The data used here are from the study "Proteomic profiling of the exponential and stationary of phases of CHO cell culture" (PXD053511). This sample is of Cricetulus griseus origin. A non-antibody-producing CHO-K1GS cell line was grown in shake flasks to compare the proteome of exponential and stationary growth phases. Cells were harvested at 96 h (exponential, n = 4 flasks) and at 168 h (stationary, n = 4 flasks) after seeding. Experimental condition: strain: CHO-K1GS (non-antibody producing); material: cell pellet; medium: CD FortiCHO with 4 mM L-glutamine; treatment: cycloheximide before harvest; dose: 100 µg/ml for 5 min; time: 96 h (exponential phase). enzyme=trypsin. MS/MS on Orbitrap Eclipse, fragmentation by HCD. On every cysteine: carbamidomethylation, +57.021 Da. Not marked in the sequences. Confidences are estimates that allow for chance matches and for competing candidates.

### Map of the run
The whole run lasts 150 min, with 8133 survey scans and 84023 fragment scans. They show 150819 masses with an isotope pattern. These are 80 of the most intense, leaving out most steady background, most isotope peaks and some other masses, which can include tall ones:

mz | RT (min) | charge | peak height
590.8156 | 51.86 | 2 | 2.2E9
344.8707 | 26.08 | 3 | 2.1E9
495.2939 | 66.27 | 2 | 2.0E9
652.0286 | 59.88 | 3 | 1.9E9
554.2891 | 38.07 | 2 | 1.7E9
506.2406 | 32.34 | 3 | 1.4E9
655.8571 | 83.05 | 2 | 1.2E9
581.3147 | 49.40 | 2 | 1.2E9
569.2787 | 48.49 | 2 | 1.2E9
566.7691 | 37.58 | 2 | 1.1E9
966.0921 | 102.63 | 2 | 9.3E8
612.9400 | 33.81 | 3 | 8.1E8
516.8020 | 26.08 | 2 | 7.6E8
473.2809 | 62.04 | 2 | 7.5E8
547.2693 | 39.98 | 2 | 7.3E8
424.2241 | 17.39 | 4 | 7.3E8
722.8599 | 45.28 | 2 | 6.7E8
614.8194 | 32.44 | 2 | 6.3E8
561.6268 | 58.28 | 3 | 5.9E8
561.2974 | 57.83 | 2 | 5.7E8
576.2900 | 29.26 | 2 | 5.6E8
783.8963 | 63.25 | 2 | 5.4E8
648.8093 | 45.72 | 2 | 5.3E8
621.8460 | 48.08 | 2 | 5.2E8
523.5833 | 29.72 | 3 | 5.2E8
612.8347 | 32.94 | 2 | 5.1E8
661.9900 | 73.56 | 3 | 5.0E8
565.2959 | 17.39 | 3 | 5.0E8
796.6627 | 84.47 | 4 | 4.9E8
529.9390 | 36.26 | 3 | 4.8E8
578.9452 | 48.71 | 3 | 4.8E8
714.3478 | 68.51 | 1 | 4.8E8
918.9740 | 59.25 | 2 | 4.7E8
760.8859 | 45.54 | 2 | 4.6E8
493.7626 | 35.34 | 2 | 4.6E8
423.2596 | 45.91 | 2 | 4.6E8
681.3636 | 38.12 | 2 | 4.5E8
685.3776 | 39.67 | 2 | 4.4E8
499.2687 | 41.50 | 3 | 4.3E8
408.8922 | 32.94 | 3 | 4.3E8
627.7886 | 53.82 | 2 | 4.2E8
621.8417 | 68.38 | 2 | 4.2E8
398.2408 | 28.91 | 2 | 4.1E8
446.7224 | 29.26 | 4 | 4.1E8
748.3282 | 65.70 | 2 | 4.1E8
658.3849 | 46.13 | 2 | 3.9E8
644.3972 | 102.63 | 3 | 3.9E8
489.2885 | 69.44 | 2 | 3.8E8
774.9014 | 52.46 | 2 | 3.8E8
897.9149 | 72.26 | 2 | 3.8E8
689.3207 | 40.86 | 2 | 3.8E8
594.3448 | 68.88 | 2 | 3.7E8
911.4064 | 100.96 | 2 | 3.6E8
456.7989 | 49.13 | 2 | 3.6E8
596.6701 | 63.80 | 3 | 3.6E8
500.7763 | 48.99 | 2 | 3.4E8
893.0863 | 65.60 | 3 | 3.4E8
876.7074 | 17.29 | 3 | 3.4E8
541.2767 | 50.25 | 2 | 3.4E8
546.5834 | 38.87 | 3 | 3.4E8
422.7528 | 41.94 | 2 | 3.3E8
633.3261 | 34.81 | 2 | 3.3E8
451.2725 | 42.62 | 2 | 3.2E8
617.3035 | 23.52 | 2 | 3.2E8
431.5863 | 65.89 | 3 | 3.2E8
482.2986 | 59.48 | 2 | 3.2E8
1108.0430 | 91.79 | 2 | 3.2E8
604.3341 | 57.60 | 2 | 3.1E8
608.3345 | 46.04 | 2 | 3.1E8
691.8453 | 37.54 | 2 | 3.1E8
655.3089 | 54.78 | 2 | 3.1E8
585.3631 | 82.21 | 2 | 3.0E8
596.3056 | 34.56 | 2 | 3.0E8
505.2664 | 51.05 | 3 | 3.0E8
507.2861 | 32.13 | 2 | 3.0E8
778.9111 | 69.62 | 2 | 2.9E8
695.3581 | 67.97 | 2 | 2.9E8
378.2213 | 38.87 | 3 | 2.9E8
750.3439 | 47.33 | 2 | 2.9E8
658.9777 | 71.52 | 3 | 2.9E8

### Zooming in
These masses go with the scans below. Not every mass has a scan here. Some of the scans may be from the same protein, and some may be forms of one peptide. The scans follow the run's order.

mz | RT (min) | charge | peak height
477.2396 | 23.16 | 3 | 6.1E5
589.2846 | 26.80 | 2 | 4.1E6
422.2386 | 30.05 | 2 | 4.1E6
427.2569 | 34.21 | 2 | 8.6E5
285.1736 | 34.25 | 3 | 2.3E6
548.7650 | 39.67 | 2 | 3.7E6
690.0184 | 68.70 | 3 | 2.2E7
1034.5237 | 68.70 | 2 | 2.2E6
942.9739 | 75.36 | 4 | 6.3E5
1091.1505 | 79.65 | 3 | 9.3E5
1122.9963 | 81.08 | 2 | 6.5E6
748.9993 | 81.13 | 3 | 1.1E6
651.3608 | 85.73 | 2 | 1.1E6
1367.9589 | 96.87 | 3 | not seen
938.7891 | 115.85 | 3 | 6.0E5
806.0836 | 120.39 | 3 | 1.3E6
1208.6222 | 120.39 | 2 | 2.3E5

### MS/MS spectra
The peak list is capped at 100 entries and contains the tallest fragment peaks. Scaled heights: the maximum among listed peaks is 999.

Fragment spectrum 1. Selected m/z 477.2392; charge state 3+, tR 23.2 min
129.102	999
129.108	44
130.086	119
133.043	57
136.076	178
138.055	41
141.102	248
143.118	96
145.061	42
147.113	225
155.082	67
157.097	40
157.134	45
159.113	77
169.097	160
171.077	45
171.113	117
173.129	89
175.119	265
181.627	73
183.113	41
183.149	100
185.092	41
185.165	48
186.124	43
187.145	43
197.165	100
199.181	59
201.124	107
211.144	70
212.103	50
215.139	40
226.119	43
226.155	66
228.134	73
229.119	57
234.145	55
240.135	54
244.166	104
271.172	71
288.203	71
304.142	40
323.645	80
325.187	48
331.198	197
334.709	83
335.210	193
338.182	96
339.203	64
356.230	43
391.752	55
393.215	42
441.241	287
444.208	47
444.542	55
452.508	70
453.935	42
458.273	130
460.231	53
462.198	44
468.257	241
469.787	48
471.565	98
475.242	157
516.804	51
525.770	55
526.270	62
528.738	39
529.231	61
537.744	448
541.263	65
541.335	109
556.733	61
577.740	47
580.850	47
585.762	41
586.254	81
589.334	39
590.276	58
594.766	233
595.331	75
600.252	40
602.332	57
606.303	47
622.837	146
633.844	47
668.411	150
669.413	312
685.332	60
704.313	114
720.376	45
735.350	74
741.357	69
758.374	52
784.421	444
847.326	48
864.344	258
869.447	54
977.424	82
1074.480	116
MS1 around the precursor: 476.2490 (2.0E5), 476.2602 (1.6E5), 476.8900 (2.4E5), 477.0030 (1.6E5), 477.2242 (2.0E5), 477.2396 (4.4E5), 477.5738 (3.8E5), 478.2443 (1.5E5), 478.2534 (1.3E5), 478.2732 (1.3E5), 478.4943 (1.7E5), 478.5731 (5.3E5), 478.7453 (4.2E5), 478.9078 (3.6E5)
Fragment annotation: {"y1": 175.119, "y2": 338.182, "y3": 475.242, "y4": 590.276, "y5": 704.313, "y6": 864.344, "y7": 977.424, "y8": 1074.480, "y8^2": 537.744, "y9^2": 594.766, "b3": 356.230, "y6-NH3": 847.326, "y8-H2O^2": 528.738, "y8-NH3^2": 529.231, "y9-H2O^2": 585.762, "y9-NH3^2": 586.254, "b3-NH3": 339.203, "precursor-NH3^3": 471.565, "int INP": 325.187, "C(cam) immonium": 133.043, "Y immonium": 136.076}
Best hit: KINPLCNDHYR
Conf.: 0.99
Source protein: Lymphokine-activated killer T-cell-originated protein kinase (Pbk, G3HNI7)

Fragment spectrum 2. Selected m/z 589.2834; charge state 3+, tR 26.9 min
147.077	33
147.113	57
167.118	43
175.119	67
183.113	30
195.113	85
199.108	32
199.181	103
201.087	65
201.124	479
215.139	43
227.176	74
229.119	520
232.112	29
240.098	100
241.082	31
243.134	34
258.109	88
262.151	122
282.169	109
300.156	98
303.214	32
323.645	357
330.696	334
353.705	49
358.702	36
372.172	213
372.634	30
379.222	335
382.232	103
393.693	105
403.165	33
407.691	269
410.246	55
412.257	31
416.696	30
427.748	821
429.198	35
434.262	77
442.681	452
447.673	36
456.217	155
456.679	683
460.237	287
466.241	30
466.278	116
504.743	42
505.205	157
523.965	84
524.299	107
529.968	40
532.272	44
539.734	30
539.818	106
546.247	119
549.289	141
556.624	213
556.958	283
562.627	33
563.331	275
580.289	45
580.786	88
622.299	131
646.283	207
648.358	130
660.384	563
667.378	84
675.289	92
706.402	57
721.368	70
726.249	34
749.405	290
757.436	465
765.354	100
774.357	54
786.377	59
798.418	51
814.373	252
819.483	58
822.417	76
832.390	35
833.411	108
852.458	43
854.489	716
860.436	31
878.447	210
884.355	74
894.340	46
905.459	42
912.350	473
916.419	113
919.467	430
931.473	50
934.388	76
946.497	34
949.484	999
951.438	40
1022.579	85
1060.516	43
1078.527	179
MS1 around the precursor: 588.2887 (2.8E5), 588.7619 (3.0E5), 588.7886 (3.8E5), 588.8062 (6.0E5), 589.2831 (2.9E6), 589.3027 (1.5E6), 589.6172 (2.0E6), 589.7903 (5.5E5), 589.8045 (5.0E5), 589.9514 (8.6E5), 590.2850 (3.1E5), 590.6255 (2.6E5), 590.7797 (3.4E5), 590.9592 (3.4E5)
Fragment annotation: -
Best hit: unidentified
Seems to contain ions of: VEAETVDSTVK/2 at m/z 589.30, with y1 147.113, b2 229.119, b3 300.156, b4 429.198, y4 434.262, y5 549.289, y6 648.358, y7 749.405, y8 878.447, y9 949.484, y10 1078.527

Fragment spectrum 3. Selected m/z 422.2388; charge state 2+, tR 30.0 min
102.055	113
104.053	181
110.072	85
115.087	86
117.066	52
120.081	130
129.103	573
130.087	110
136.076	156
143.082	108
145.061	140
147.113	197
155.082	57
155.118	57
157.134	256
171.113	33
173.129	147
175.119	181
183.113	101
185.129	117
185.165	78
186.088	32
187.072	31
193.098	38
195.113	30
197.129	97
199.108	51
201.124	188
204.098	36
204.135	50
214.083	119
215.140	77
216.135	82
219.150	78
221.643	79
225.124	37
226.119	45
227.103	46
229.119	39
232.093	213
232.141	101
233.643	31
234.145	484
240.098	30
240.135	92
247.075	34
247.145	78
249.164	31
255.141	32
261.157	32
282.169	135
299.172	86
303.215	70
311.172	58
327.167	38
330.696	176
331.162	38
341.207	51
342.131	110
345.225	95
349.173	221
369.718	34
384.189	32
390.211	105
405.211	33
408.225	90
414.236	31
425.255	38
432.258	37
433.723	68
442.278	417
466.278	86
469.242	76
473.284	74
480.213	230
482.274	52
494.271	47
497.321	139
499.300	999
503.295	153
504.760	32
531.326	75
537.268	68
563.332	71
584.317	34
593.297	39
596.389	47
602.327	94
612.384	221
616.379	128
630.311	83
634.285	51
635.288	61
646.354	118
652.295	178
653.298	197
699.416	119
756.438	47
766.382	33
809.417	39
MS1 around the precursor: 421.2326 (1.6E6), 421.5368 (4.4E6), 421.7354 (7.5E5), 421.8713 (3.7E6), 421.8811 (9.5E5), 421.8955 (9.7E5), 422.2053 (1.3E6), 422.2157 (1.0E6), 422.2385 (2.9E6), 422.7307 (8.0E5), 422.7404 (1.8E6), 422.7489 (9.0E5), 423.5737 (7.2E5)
Fragment annotation: {"y1": 175.119, "y3": 345.225, "y4": 442.278, "y4^2": 221.643, "y5": 499.300, "y6": 612.384, "y7": 699.416, "y8": 756.438, "b2": 145.061, "b3": 232.093, "y4-NH3": 425.255, "y5-NH3": 482.274, "y7-H2O^2": 341.207, "y8-H2O^2": 369.718, "b3-H2O": 214.083, "b4-H2O": 327.167, "b5-H2O": 384.189, "a2": 117.066, "a3": 204.098}
Best hit: SGSLGPGLR
Conf.: 0.99
Source protein: Thiosulfate sulfurtransferase (TST, P46635)

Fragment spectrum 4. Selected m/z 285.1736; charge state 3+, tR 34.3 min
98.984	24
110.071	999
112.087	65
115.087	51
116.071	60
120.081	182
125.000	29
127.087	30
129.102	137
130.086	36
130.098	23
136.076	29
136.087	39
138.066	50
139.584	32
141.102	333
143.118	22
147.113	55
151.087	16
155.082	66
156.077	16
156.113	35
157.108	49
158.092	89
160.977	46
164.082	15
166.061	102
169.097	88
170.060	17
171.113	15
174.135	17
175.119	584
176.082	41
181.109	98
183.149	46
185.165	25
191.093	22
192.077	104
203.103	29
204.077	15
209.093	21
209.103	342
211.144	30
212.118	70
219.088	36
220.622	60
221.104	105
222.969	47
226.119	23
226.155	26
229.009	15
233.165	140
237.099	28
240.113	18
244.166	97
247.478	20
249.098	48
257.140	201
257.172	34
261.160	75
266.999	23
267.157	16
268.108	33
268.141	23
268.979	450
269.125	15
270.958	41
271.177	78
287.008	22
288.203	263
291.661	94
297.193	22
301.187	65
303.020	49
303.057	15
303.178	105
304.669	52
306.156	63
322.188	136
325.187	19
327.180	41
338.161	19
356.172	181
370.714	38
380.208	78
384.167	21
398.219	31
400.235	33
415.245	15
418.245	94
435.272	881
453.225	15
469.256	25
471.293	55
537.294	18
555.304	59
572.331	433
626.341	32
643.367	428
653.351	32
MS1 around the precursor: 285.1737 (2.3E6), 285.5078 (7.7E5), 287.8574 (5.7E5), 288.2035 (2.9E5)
Fragment annotation: {"y1": 175.119, "y2": 288.203, "y3": 435.272, "y4": 572.331, "y5": 643.367, "y5^2": 322.188, "y6^2": 370.714, "y6^3": 247.478, "b2": 211.144, "y1-H2O": 157.108, "y1-NH3": 158.092, "y2-NH3": 271.177, "y3-NH3": 418.245, "y4-NH3": 555.304, "y5-NH3": 626.341, "a2": 183.149, "int PA-CO": 141.102, "int PA": 169.097, "int AH-CO": 181.109, "int AH": 209.103, "int FL-CO": 233.165, "int FL": 261.160, "int PAH": 306.156, "int AHF": 356.172, "int HFL": 398.219, "int PAHF": 453.225, "int AHFL": 469.256, "H immonium": 110.071, "R-NH3 immonium": 112.087, "F immonium": 120.081}
Best hit: LPAHFLR
Conf.: 0.99
Source protein: Large ribosomal subunit protein bL28m (Mrpl28, G3HBS6)

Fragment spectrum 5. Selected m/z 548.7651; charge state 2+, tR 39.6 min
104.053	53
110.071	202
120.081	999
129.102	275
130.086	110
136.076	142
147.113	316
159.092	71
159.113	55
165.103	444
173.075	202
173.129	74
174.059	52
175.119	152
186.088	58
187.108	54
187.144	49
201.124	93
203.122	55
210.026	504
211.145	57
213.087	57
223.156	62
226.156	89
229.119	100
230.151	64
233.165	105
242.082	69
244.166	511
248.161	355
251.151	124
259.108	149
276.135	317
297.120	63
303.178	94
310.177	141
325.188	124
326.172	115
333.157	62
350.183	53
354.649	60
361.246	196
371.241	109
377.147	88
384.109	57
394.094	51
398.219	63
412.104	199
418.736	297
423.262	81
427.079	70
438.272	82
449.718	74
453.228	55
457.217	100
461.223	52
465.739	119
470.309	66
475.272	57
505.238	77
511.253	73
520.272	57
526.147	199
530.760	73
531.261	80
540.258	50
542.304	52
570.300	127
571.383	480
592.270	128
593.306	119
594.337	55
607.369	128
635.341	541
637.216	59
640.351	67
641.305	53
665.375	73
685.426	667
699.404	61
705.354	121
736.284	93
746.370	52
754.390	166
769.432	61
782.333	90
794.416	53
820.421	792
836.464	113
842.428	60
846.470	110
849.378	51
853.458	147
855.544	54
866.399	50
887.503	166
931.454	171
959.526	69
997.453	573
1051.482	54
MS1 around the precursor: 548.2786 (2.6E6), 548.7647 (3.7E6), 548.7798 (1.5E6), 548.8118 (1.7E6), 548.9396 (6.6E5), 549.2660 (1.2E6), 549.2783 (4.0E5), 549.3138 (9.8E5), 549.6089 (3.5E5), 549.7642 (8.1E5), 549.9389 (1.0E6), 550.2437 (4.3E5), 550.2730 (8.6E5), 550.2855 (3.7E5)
Fragment annotation: -
Best hit: none found
Seems to contain ions of: FLHENLVPK/2 at m/z 548.81, with y1 147.113, y2 244.166, b3 398.219, b5 641.305, y6 699.404, b6 754.390, y7 836.464, b7 853.458

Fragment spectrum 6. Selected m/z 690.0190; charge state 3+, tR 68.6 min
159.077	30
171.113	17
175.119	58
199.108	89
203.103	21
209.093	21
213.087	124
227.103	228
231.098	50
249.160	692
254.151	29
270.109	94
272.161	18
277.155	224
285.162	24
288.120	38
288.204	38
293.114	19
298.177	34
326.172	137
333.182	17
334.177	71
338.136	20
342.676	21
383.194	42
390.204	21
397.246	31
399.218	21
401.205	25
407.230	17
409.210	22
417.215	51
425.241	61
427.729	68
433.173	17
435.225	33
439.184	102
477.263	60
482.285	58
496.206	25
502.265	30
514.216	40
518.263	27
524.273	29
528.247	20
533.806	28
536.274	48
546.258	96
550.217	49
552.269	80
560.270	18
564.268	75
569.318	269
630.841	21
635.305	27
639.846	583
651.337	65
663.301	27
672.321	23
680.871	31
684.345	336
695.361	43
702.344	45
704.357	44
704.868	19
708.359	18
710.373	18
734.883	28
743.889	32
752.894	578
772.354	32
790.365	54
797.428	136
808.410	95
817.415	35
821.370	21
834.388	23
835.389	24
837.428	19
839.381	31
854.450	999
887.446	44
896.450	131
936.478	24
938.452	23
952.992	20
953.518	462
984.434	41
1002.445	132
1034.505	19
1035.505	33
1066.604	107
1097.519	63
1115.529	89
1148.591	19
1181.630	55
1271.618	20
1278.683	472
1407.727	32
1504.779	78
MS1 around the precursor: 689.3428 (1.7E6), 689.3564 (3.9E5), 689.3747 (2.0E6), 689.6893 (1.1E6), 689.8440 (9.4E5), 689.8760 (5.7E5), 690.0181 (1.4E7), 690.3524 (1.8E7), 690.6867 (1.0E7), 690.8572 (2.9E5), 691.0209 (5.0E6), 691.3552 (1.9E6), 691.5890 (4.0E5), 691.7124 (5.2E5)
Fragment annotation: {"y1": 175.119, "y2": 288.204, "y4": 482.285, "y5": 569.318, "y5^2": 285.162, "y6": 684.345, "y6^2": 342.676, "y7": 797.428, "y7^2": 399.218, "y8": 854.450, "y8^2": 427.729, "y9": 953.518, "y9^2": 477.263, "y10": 1066.604, "y10^2": 533.806, "y11": 1181.630, "y12": 1278.683, "y12^2": 639.846, "y13": 1407.727, "y14": 1504.779, "y14^2": 752.894, "y15^2": 817.415, "y17^2": 896.450, "y18^2": 952.992, "b2": 277.155, "b3": 334.177, "b4": 435.225, "b5": 564.268, "b7": 790.365, "b9": 1002.445, "b10": 1115.529, "b12": 1271.618, "y8-NH3": 837.428, "y12-H2O^2": 630.841, "y13-H2O^2": 695.361, "y14-H2O^2": 743.889, "y15-H2O^2": 808.410, "y17-H2O^2": 887.446, "b4-H2O": 417.215, "b5-H2O": 546.258, "b7-H2O": 772.354, "b9-H2O": 984.434, "b10-H2O": 1097.519, "a2": 249.160, "a4": 407.230, "a5": 536.274, "int GT": 159.077, "int LG": 171.113, "int EP-CO": 199.108, "int TE-CO": 203.103, "int EP-H2O": 209.093, "int PD": 213.087, "int EP": 227.103, "int TE": 231.098, "int LGT-H2O": 254.151, "int GTE-H2O": 270.109, "int LGT": 272.161, "int GTE": 288.120, "int PDI": 326.172, "int LGTE": 401.205, "int PDIV": 425.241, "int PEPD": 439.184, "int PEPDI": 552.269, "int PEPDIV": 651.337}
Best hit: YLGTEPEPDIVGLDSGHIR
Conf.: 0.99
Source protein: Thiosulfate sulfurtransferase (TST, P46635)

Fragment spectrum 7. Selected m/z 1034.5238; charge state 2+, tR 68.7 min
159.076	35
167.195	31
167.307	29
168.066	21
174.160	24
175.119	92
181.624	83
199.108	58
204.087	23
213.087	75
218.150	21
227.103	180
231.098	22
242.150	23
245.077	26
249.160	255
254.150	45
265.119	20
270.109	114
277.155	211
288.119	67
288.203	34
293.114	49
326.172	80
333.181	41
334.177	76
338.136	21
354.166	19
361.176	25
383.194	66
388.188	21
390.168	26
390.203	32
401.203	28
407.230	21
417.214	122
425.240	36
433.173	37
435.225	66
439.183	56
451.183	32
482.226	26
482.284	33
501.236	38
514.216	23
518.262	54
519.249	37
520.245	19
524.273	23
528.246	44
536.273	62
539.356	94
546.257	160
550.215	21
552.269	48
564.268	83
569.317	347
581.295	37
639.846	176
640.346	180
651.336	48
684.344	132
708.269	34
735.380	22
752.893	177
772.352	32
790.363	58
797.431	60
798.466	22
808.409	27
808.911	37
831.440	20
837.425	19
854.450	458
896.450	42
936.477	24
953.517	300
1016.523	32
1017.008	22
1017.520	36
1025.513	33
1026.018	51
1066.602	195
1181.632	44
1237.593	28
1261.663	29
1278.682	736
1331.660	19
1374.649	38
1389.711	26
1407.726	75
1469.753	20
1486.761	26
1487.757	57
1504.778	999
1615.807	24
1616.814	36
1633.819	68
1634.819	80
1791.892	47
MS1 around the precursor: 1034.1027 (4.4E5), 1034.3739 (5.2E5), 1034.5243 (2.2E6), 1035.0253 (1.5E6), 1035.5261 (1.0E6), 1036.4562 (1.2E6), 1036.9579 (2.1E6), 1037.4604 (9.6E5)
Same neutral mass as scan 6, at another charge and at about the same time. Recurring here: scan 6's y10, y11, y12, y12^2, y13, y14, y14^2 and y17^2.
Fragment annotation: {"y1": 175.119, "y2": 288.203, "y4": 482.284, "y5": 569.317, "y6": 684.344, "y7": 797.431, "y8": 854.450, "y9": 953.517, "y10": 1066.602, "y11": 1181.632, "y12": 1278.682, "y12^2": 639.846, "y13": 1407.726, "y14": 1504.778, "y14^2": 752.893, "y15": 1633.819, "y17": 1791.892, "y17^2": 896.450, "b2": 277.155, "b3": 334.177, "b4": 435.225, "b5": 564.268, "b7": 790.363, "y8-NH3": 837.425, "y12-NH3": 1261.663, "y13-H2O": 1389.711, "y14-H2O": 1486.761, "y14-NH3": 1487.757, "y15-H2O": 1615.807, "y15-H2O^2": 808.409, "b4-H2O": 417.214, "b5-H2O": 546.257, "b7-H2O": 772.352, "a2": 249.160, "a4": 407.230, "a5": 536.273, "precursor-H2O^2": 1025.513, "precursor-NH3^2": 1026.018, "int GT": 159.076, "int EP-CO": 199.108, "int PD": 213.087, "int EP": 227.103, "int TE": 231.098, "int GTE-H2O": 270.109, "int GTE": 288.119, "int PDI": 326.172, "int LGTE": 401.203, "int PDIV": 425.240, "int PEPD": 439.183, "int PEPDI": 552.269, "int PEPDIV": 651.336, "y12^2 iso1": 640.346, "y15-H2O^2 iso1": 808.911, "y15-H2O iso1": 1616.814, "y15 iso1": 1634.819}
Best hit: YLGTEPEPDIVGLDSGHIR
Conf.: 0.99
Source protein: Thiosulfate sulfurtransferase (TST, P46635)

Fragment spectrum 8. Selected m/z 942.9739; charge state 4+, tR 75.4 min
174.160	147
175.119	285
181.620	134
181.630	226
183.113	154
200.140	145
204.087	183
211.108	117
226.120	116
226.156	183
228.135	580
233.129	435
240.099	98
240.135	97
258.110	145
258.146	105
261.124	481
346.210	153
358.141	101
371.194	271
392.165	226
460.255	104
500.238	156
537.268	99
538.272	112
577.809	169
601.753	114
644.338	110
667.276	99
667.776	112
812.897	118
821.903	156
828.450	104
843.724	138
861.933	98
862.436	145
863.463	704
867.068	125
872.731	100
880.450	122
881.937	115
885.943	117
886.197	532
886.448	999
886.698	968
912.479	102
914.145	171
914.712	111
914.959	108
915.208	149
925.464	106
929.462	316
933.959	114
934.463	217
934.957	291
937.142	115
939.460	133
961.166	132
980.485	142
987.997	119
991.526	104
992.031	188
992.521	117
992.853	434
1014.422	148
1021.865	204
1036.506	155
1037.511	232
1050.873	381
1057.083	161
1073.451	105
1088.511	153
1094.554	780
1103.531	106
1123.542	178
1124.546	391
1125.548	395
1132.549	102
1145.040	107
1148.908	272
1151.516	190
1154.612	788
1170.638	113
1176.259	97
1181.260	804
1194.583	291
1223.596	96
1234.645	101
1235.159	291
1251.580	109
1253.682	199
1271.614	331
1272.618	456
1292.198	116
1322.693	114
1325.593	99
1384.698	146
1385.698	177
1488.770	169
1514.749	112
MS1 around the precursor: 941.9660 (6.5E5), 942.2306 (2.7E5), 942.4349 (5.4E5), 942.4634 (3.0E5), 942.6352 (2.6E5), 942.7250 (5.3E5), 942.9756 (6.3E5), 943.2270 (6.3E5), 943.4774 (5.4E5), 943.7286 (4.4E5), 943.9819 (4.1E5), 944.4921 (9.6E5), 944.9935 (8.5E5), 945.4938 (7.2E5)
Fragment annotation: {"y3": 346.210, "y8": 929.462, "y10": 1154.612, "y10^2": 577.809, "y11": 1253.682, "y17^2": 992.031, "y20^2": 1170.638, "y21^2": 1235.159, "y25^2": 1488.770, "y25^3": 992.853, "y26^3": 1021.865, "y27^3": 1050.873, "y28^3": 1094.554, "y29^3": 1148.908, "y29^4": 861.933, "y30^3": 1181.260, "y30^4": 886.197, "y31^4": 914.712, "b2": 228.135, "y2-NH3": 258.146, "b2-NH3": 211.108, "a2": 200.140, "int PYM": 392.165, "y30^4 iso1": 886.448, "y30^4 iso2": 886.698, "y31^4 iso1": 914.959, "y31^4 iso2": 915.208}
Best hit: INPYMSSPCHIEMILTEKEQ(deam)IVPKPEEEVAQK
Conf.: 0.80
Source protein: Large ribosomal subunit protein uL22 (LOC100769775, G3HMS8), if the peptide is right

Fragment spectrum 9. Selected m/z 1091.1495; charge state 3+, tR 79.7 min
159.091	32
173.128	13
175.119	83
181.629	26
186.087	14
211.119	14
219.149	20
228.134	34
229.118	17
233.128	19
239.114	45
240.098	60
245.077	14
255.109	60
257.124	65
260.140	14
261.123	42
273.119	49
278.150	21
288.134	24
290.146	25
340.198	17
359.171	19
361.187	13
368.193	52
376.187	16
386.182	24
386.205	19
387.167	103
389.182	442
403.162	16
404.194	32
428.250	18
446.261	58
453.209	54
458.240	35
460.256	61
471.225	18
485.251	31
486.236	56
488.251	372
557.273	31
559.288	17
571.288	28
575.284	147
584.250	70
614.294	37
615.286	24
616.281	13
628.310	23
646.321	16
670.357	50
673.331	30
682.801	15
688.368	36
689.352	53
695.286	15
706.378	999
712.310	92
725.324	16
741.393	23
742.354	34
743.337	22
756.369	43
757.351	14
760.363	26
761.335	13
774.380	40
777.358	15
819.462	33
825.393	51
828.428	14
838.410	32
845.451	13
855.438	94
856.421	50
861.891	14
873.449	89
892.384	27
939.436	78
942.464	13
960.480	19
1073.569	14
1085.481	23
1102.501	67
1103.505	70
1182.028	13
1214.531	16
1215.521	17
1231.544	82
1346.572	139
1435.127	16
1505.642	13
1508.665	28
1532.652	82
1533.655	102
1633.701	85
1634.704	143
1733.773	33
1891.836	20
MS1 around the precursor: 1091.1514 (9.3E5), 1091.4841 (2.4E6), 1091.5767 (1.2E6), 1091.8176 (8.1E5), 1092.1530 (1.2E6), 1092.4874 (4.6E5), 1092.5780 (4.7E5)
Fragment annotation: {"y1": 175.119, "y2": 290.146, "y3": 453.209, "y4": 584.250, "y5": 712.310, "y6": 825.393, "y7": 939.436, "y8": 1102.501, "y9": 1231.544, "y9^2": 616.281, "y10": 1346.572, "y11": 1532.652, "y12": 1633.701, "b2": 257.124, "b3": 404.194, "b18^2": 1085.481, "y2-NH3": 273.119, "y5-NH3": 695.286, "b2-H2O": 239.114, "b2-NH3": 240.098, "b3-H2O": 386.182, "b3-NH3": 387.167, "b4-H2O": 485.251, "b4-NH3": 486.236, "b5-H2O": 614.294, "b6-H2O": 777.358, "b7-H2O": 892.384, "b13-H2O^2": 761.335, "b15-NH3^2": 861.891, "b20-NH3^2": 1215.521, "int FVE": 376.187, "int TWD": 403.162, "int TVTW": 488.251, "W immonium": 159.091, "y8 iso1": 1103.505, "y11 iso1": 1533.655, "y12 iso1": 1634.704}
Best hit: QQFVEYDKNNDGTVTWDEYNIQMYDR
Conf.: 0.99
Source protein: Reticulocalbin-2 (Rcn2, A0A8C2MB73)

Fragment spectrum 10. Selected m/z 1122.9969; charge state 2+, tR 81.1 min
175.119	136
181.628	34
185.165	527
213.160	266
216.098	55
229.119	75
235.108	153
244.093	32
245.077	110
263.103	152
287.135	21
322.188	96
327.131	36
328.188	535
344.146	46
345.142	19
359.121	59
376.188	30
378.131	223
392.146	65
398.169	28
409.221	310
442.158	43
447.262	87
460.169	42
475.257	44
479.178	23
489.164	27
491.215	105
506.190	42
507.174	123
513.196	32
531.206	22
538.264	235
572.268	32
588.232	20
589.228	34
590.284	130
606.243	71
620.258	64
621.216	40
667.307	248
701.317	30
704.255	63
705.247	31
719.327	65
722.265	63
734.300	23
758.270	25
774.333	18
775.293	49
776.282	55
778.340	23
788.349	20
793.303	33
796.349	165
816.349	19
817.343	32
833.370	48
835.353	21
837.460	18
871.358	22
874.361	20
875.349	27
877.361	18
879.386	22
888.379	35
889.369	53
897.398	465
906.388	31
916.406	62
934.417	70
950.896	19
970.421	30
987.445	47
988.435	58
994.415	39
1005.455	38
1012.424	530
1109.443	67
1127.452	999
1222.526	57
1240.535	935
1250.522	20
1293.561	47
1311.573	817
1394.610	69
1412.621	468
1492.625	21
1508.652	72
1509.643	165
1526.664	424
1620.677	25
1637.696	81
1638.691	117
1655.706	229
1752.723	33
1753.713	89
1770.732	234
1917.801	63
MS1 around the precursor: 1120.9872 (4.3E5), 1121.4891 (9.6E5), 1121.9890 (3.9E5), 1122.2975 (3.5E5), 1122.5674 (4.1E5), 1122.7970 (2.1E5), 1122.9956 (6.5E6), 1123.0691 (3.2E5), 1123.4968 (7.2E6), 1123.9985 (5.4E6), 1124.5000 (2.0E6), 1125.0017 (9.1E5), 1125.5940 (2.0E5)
Fragment annotation: {"y1": 175.119, "y2": 322.188, "y3": 409.221, "y4": 538.264, "y5": 667.307, "y6": 796.349, "y7": 897.398, "y8": 1012.424, "y9": 1127.452, "y10": 1240.535, "y11": 1311.573, "y12": 1412.621, "y13": 1526.664, "y14": 1655.706, "y15": 1770.732, "y16": 1917.801, "b2": 213.160, "b3": 328.188, "b4": 475.257, "b5": 590.284, "b6": 719.327, "b7": 833.370, "b8": 934.417, "b9": 1005.455, "y6-H2O": 778.340, "y7-H2O": 879.386, "y8-H2O": 994.415, "y9-H2O": 1109.443, "y10-H2O": 1222.526, "y11-H2O": 1293.561, "y12-H2O": 1394.610, "y13-H2O": 1508.652, "y13-NH3": 1509.643, "y14-H2O": 1637.696, "y14-NH3": 1638.691, "y15-H2O": 1752.723, "y15-NH3": 1753.713, "y15-NH3^2": 877.361, "y16-NH3^2": 950.896, "b5-H2O": 572.268, "b6-H2O": 701.317, "b7-NH3": 816.349, "b8-H2O": 916.406, "b9-H2O": 987.445, "b9-NH3": 988.435, "a2": 185.165, "a4": 447.262, "int NT": 216.098, "int ID": 229.119, "int SF": 235.108, "int EN": 244.093, "int DE": 245.077, "int DF": 263.103, "int NTA": 287.135, "int ENT-H2O": 327.131, "int LDD": 344.146, "int ENT": 345.142, "int DEN": 359.121, "int IDF": 376.188, "int DFD": 378.131, "int FDE": 392.146, "int DENT": 460.169, "int IDFD": 491.215, "int FDEN": 506.190, "int DFDE": 507.174}
Best hit: VIDFDENTALDDTEEESFR
Conf.: 0.99
Source protein: Reticulocalbin-2 (Rcn2, A0A8C2MB73)

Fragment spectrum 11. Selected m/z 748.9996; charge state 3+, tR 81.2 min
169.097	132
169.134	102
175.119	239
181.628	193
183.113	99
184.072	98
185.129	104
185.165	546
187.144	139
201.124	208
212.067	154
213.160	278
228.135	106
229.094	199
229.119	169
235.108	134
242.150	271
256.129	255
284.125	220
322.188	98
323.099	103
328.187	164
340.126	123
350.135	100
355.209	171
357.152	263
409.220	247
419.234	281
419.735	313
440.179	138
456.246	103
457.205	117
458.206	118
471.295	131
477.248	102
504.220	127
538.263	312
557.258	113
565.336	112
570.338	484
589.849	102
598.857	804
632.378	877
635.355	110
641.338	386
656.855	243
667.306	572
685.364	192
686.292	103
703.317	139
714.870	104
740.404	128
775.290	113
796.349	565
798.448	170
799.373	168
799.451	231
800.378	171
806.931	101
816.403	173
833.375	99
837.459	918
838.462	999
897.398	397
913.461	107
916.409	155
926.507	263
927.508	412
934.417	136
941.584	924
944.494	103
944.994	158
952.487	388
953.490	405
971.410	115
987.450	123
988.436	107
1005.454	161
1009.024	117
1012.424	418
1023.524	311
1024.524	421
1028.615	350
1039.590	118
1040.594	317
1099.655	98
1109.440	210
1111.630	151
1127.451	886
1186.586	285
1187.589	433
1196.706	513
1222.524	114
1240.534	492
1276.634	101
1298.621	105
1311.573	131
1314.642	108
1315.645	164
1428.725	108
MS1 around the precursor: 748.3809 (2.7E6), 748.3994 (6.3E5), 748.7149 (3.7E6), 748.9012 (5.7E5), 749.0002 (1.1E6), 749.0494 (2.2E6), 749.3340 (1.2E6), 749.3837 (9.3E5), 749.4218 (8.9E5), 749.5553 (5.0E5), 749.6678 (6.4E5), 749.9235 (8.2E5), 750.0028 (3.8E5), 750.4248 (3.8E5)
Same neutral mass as scan 10, at another charge and at about the same time. The peaks in common include that scan's y4, y5, y6, y7, y8, y9, y10 and y11.
Fragment annotation: {"y1": 175.119, "y2": 322.188, "y3": 409.220, "y4": 538.263, "y5": 667.306, "y6": 796.349, "y7": 897.398, "y8": 1012.424, "y9": 1127.451, "y10": 1240.534, "y11": 1311.573, "b2": 213.160, "b3": 328.187, "b7": 833.375, "b8": 934.417, "b9": 1005.454, "y9-H2O": 1109.440, "y10-H2O": 1222.524, "b8-H2O": 916.409, "b9-H2O": 987.450, "b9-NH3": 988.436, "a2": 185.165}
Best hit: VIDFDENTALDDTEEESFR
Conf.: 0.99
Source protein: Reticulocalbin-2 (Rcn2, A0A8C2MB73)
Likely also present: ATEPASPLVPFLQK/2 at m/z 749.42, with b6 557.258, y5 632.378, y8 941.584, y9 1028.615, y10 1099.655, y11 1196.706

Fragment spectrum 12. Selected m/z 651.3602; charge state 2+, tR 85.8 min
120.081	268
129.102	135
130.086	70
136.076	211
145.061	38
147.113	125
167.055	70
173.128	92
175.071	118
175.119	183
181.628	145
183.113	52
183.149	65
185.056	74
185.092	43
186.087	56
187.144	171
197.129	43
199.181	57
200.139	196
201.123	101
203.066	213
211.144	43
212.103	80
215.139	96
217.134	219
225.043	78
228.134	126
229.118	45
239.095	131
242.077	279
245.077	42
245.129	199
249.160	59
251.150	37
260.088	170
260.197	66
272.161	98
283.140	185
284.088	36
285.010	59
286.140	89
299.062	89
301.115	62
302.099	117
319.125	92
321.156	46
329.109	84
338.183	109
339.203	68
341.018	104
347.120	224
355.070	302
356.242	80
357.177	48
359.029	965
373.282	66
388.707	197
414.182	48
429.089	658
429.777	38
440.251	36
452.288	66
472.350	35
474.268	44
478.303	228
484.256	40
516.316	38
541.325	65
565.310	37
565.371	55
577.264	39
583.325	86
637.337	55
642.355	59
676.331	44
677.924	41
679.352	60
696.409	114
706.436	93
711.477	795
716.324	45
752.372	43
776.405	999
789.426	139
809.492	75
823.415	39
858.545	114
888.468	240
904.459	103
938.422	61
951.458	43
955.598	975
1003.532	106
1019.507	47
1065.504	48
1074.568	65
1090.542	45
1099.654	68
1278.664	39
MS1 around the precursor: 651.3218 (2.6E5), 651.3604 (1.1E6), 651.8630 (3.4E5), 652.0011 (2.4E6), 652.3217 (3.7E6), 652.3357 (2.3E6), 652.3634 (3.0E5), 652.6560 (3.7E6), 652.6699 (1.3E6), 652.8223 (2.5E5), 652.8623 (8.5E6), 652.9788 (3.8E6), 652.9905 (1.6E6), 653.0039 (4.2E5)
Fragment annotation: {"y1": 147.113, "y2": 260.197, "y3": 373.282, "y4": 472.350, "y7": 711.477, "y7^2": 356.242, "y8": 858.545, "y8^2": 429.777, "y9": 955.598, "y9^2": 478.303, "y11": 1099.654, "b2": 203.066, "b3": 260.088, "b4": 347.120, "y1-H2O": 129.102, "y1-NH3": 130.086, "y11-H2O^2": 541.325, "b2-H2O": 185.056, "b3-H2O": 242.077, "b4-H2O": 329.109, "a2": 175.071, "a4": 319.125, "precursor-H2O^2": 642.355, "int PAAV": 339.203, "int PAAVI": 452.288, "int PFPAA": 484.256, "int PAAVIL": 565.371, "int PFPAAV": 583.325, "F immonium": 120.081}
Best hit: DSGSPFPAAVILK
Conf.: 0.99
Source protein: Lymphokine-activated killer T-cell-originated protein kinase (Pbk, G3HNI7)
Likely also present: NLEGYVGFANLPNQVYR/3 at m/z 652.00, with y1 175.119, b2 228.134, y2 338.183, b3 357.177, y4 565.310, b5 577.264, b6 676.331, y5 679.352, y6 776.405, b9 951.458, y8 1003.532, b10 1065.504, y9 1074.568, y11 1278.664

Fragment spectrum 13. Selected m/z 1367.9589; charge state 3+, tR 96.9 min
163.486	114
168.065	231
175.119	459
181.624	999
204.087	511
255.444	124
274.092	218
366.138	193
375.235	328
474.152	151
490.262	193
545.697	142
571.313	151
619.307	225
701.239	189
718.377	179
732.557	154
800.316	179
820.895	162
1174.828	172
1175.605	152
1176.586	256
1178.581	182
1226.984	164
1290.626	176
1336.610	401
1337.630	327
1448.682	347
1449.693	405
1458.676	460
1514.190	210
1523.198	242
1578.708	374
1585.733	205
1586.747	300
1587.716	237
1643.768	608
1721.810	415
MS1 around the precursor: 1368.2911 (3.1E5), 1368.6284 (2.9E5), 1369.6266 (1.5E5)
Fragment annotation: {"y1": 175.119, "y3": 375.235, "y4": 490.262, "y5": 619.307, "y6": 718.377, "y10": 1175.605, "y11": 1290.626, "y13": 1448.682, "y14": 1585.733, "y24^2": 1336.610, "y29^2": 1586.747, "b30^2": 1578.708, "y28-NH3^2": 1514.190, "b7-NH3": 701.239, "b8-NH3": 800.316, "y13 iso1": 1449.693}
Best hit: SDTNDQGVLQEGSVSLEELEADEAHSADTQEVVEDSLR
Conf.: 0.90
Source protein: Thioredoxin-related transmembrane protein 4 (Tmx4, A0A8C2QG11)

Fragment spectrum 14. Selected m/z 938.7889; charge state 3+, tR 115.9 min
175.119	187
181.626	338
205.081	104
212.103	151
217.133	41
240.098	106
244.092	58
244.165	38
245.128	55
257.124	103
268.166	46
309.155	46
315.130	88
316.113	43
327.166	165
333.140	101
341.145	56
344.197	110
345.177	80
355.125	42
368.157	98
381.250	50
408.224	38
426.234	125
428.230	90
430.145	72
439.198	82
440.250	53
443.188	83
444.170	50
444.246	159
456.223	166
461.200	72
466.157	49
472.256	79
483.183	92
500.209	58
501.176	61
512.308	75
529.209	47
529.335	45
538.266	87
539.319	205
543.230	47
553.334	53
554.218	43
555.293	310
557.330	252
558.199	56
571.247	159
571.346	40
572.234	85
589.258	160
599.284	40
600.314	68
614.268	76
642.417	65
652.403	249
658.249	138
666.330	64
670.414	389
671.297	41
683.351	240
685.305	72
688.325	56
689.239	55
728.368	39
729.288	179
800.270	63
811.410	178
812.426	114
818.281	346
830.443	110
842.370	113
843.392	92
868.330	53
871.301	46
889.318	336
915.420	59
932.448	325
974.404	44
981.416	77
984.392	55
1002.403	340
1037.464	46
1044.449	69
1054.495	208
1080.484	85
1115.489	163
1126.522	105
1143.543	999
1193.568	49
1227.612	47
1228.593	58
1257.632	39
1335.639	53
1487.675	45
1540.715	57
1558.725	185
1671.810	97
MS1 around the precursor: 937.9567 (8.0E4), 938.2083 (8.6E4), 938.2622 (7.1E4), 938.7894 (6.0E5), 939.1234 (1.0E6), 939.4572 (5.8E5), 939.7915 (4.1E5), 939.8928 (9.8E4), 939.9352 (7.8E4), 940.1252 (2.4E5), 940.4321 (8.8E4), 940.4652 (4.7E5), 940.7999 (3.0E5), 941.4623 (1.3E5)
Fragment annotation: {"y2": 205.081, "y3": 333.140, "y4": 461.200, "y5": 589.258, "y6": 688.325, "y8": 932.448, "y10": 1143.543, "b4": 345.177, "b5": 444.246, "b6": 557.330, "b7": 670.414, "b8": 830.443, "b12": 1227.612, "b14": 1487.675, "b15": 1558.725, "b16": 1671.810, "y3-H2O": 315.130, "y3-NH3": 316.113, "y4-H2O": 443.188, "y4-NH3": 444.170, "y5-H2O": 571.247, "y5-NH3": 572.234, "y6-NH3": 671.297, "y8-NH3": 915.420, "y10-NH3": 1126.522, "b4-H2O": 327.166, "b5-H2O": 426.234, "b6-H2O": 539.319, "b7-H2O": 652.403, "b15-H2O": 1540.715, "a6": 529.335, "a7": 642.417, "int PN": 212.103, "int PF-CO": 217.133, "int QD": 244.092, "int PF": 245.128, "int QQ": 257.124, "int PNP": 309.155, "int PQD": 341.145, "int PFV": 344.197, "int PNPF": 456.223, "int PFVQ": 472.256, "int QQQD": 500.209, "int CPQD": 501.176, "int PQDGM": 529.209, "int PNPFV": 555.293, "int PFVQQ": 600.314, "int PQDGME": 658.249, "int PNPFVQ": 683.351, "int PFVQQQ": 728.368}
Best hit: GTSVVLICPQDGMEAIPNPFVQQQDA
Conf.: 0.99
Source protein: U6 snRNA-associated Sm-like protein LSm7 (Lsm7, G3HFB8)

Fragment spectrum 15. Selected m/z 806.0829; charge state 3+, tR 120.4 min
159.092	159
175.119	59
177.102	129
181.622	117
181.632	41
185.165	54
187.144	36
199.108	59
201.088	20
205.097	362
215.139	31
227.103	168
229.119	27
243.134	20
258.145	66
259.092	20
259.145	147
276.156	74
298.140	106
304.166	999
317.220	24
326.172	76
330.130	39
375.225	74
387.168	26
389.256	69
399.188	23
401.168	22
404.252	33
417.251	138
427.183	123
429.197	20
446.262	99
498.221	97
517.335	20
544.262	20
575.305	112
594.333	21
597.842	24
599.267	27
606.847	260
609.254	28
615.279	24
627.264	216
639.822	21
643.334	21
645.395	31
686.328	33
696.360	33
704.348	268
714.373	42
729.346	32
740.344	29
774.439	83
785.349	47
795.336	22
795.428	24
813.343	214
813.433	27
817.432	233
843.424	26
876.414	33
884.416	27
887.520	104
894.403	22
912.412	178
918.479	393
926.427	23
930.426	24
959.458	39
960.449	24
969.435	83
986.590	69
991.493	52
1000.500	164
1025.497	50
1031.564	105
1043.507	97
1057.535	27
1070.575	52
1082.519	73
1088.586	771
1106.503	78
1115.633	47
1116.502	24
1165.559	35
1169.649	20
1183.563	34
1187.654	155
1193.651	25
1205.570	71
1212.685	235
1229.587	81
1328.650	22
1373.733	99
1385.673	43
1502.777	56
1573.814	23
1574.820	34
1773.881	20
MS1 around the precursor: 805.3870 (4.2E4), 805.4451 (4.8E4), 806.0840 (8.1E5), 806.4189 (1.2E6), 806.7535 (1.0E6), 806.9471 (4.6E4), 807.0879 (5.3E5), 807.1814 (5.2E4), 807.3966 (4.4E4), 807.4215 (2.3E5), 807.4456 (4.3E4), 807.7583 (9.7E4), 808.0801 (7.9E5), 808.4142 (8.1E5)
Fragment annotation: {"y2": 276.156, "y3": 375.225, "y4": 446.262, "y5": 575.305, "y6": 704.348, "y7": 817.432, "y8": 918.479, "y9": 1031.564, "y10": 1088.586, "y11": 1187.654, "y11^2": 594.333, "y12": 1373.733, "y13": 1502.777, "y14": 1573.814, "y16": 1773.881, "y18^2": 1000.500, "b2": 205.097, "b3": 304.166, "b4": 417.251, "b8": 843.424, "b10": 1043.507, "b11": 1229.587, "b12": 1328.650, "b13": 1385.673, "y2-H2O": 258.145, "y10-H2O": 1070.575, "y11-H2O": 1169.649, "y18-H2O^2": 991.493, "b10-H2O": 1025.497, "a2": 177.102, "a4": 389.256, "int LT-CO": 187.144, "int PE-CO": 199.108, "int EA": 201.088, "int LT": 215.139, "int PE": 227.103, "int VE": 229.119, "int LE": 243.134, "int EE": 259.092, "int PEA": 298.140, "int EAE": 330.130, "int AEW": 387.168, "int EAEA": 401.168, "int PEAE": 427.183, "int EEAV": 429.197, "int PEAEA": 498.221, "int PEAEAE": 627.264, "W immonium": 159.092, "y14 iso1": 1574.820}
Best hit: GFVIPEAEAEWVGLTLEEAVEK
Conf.: 0.99
Source protein: Large ribosomal subunit protein bL28m (Mrpl28, G3HBS6)

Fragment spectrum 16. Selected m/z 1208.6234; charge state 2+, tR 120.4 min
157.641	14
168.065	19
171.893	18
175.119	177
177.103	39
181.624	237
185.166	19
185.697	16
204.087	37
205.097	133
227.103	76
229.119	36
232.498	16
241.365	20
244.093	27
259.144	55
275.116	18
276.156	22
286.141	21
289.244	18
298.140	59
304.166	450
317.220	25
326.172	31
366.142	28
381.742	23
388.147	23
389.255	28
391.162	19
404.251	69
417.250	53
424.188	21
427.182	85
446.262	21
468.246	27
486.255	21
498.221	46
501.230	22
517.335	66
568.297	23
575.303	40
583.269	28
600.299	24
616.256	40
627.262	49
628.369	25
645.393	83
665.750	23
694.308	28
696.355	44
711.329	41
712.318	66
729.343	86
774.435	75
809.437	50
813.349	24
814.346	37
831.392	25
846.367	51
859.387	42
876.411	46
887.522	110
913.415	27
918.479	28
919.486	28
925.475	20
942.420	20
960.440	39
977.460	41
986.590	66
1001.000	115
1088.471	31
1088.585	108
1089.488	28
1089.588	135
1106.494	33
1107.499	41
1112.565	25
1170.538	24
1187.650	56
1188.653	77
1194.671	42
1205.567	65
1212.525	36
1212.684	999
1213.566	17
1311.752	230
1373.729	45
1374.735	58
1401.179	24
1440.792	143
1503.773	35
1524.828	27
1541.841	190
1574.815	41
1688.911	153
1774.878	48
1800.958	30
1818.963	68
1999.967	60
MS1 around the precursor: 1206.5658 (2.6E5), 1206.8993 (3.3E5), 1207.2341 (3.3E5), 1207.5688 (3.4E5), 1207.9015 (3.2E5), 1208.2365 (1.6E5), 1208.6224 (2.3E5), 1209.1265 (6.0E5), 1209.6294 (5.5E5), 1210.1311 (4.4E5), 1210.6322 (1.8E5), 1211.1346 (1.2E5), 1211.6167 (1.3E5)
Same neutral mass as scan 15, in a different charge state and at about the same time. The peaks in common include scan 15's b4, y2, y4, y5, y8, y10, y11 and y12.
Fragment annotation: {"y2": 276.156, "y4": 446.262, "y5": 575.303, "y8": 918.479, "y10": 1088.585, "y11": 1187.650, "y12": 1373.729, "b2": 205.097, "b3": 304.166, "b4": 417.250, "a2": 177.103, "a4": 389.255, "y8 iso1": 919.486, "y10 iso1": 1089.588, "y11 iso1": 1188.653, "y12 iso1": 1374.735}
Best hit: GFVIPEAEAEWVGLTLEEAVEK
Conf.: 0.90
Source protein: Large ribosomal subunit protein bL28m (Mrpl28, G3HBS6)

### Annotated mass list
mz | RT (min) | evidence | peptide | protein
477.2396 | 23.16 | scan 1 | KINPLCNDHYR | Pbk
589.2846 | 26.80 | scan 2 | unassigned | -
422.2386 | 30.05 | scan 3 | SGSLGPGLR | TST
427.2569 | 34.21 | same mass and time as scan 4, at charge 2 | LPAHFLR | Mrpl28
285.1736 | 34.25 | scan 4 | LPAHFLR | Mrpl28
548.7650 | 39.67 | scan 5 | unassigned | -
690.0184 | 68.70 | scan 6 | YLGTEPEPDIVGLDSGHIR | TST
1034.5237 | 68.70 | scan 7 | YLGTEPEPDIVGLDSGHIR | TST
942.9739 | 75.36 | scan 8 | INPYMSSPCHIEMILTEKEQ(deam)IVPKPEEEVAQK (uncertain) | Large ribosomal subunit protein uL22 (G3HMS8), if the peptide is right
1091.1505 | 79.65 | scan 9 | QQFVEYDKNNDGTVTWDEYNIQMYDR | Rcn2
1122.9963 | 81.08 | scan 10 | VIDFDENTALDDTEEESFR | Rcn2
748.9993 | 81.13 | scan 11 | VIDFDENTALDDTEEESFR | Rcn2
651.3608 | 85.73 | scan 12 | DSGSPFPAAVILK | Pbk
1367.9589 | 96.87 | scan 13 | SDTNDQGVLQEGSVSLEELEADEAHSADTQEVVEDSLR | Tmx4
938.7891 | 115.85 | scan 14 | GTSVVLICPQDGMEAIPNPFVQQQDA | Lsm7
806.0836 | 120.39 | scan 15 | GFVIPEAEAEWVGLTLEEAVEK | Mrpl28
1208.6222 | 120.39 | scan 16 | GFVIPEAEAEWVGLTLEEAVEK | Mrpl28

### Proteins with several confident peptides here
- Scans 1 and 12: 2 peptides of Lymphokine-activated killer T-cell-originated protein kinase (Pbk, G3HNI7). These scans cover residues 65-75 and 133-145 of its 323 residues.
- Scans 3, 6 and 7: 2 peptides of Thiosulfate sulfurtransferase (TST, P46635). These scans cover residues 22-30 and 188-206 of its 297 residues.
- Scans 4, 15 and 16: 2 peptides of Large ribosomal subunit protein bL28m (Mrpl28, G3HBS6). These scans cover residues 24-30 and 193-214 of its 257 residues.
- Scans 9, 10 and 11: 2 peptides of Reticulocalbin-2 (Rcn2, A0A8C2MB73). These scans cover residues 139-183 of its 352 residues.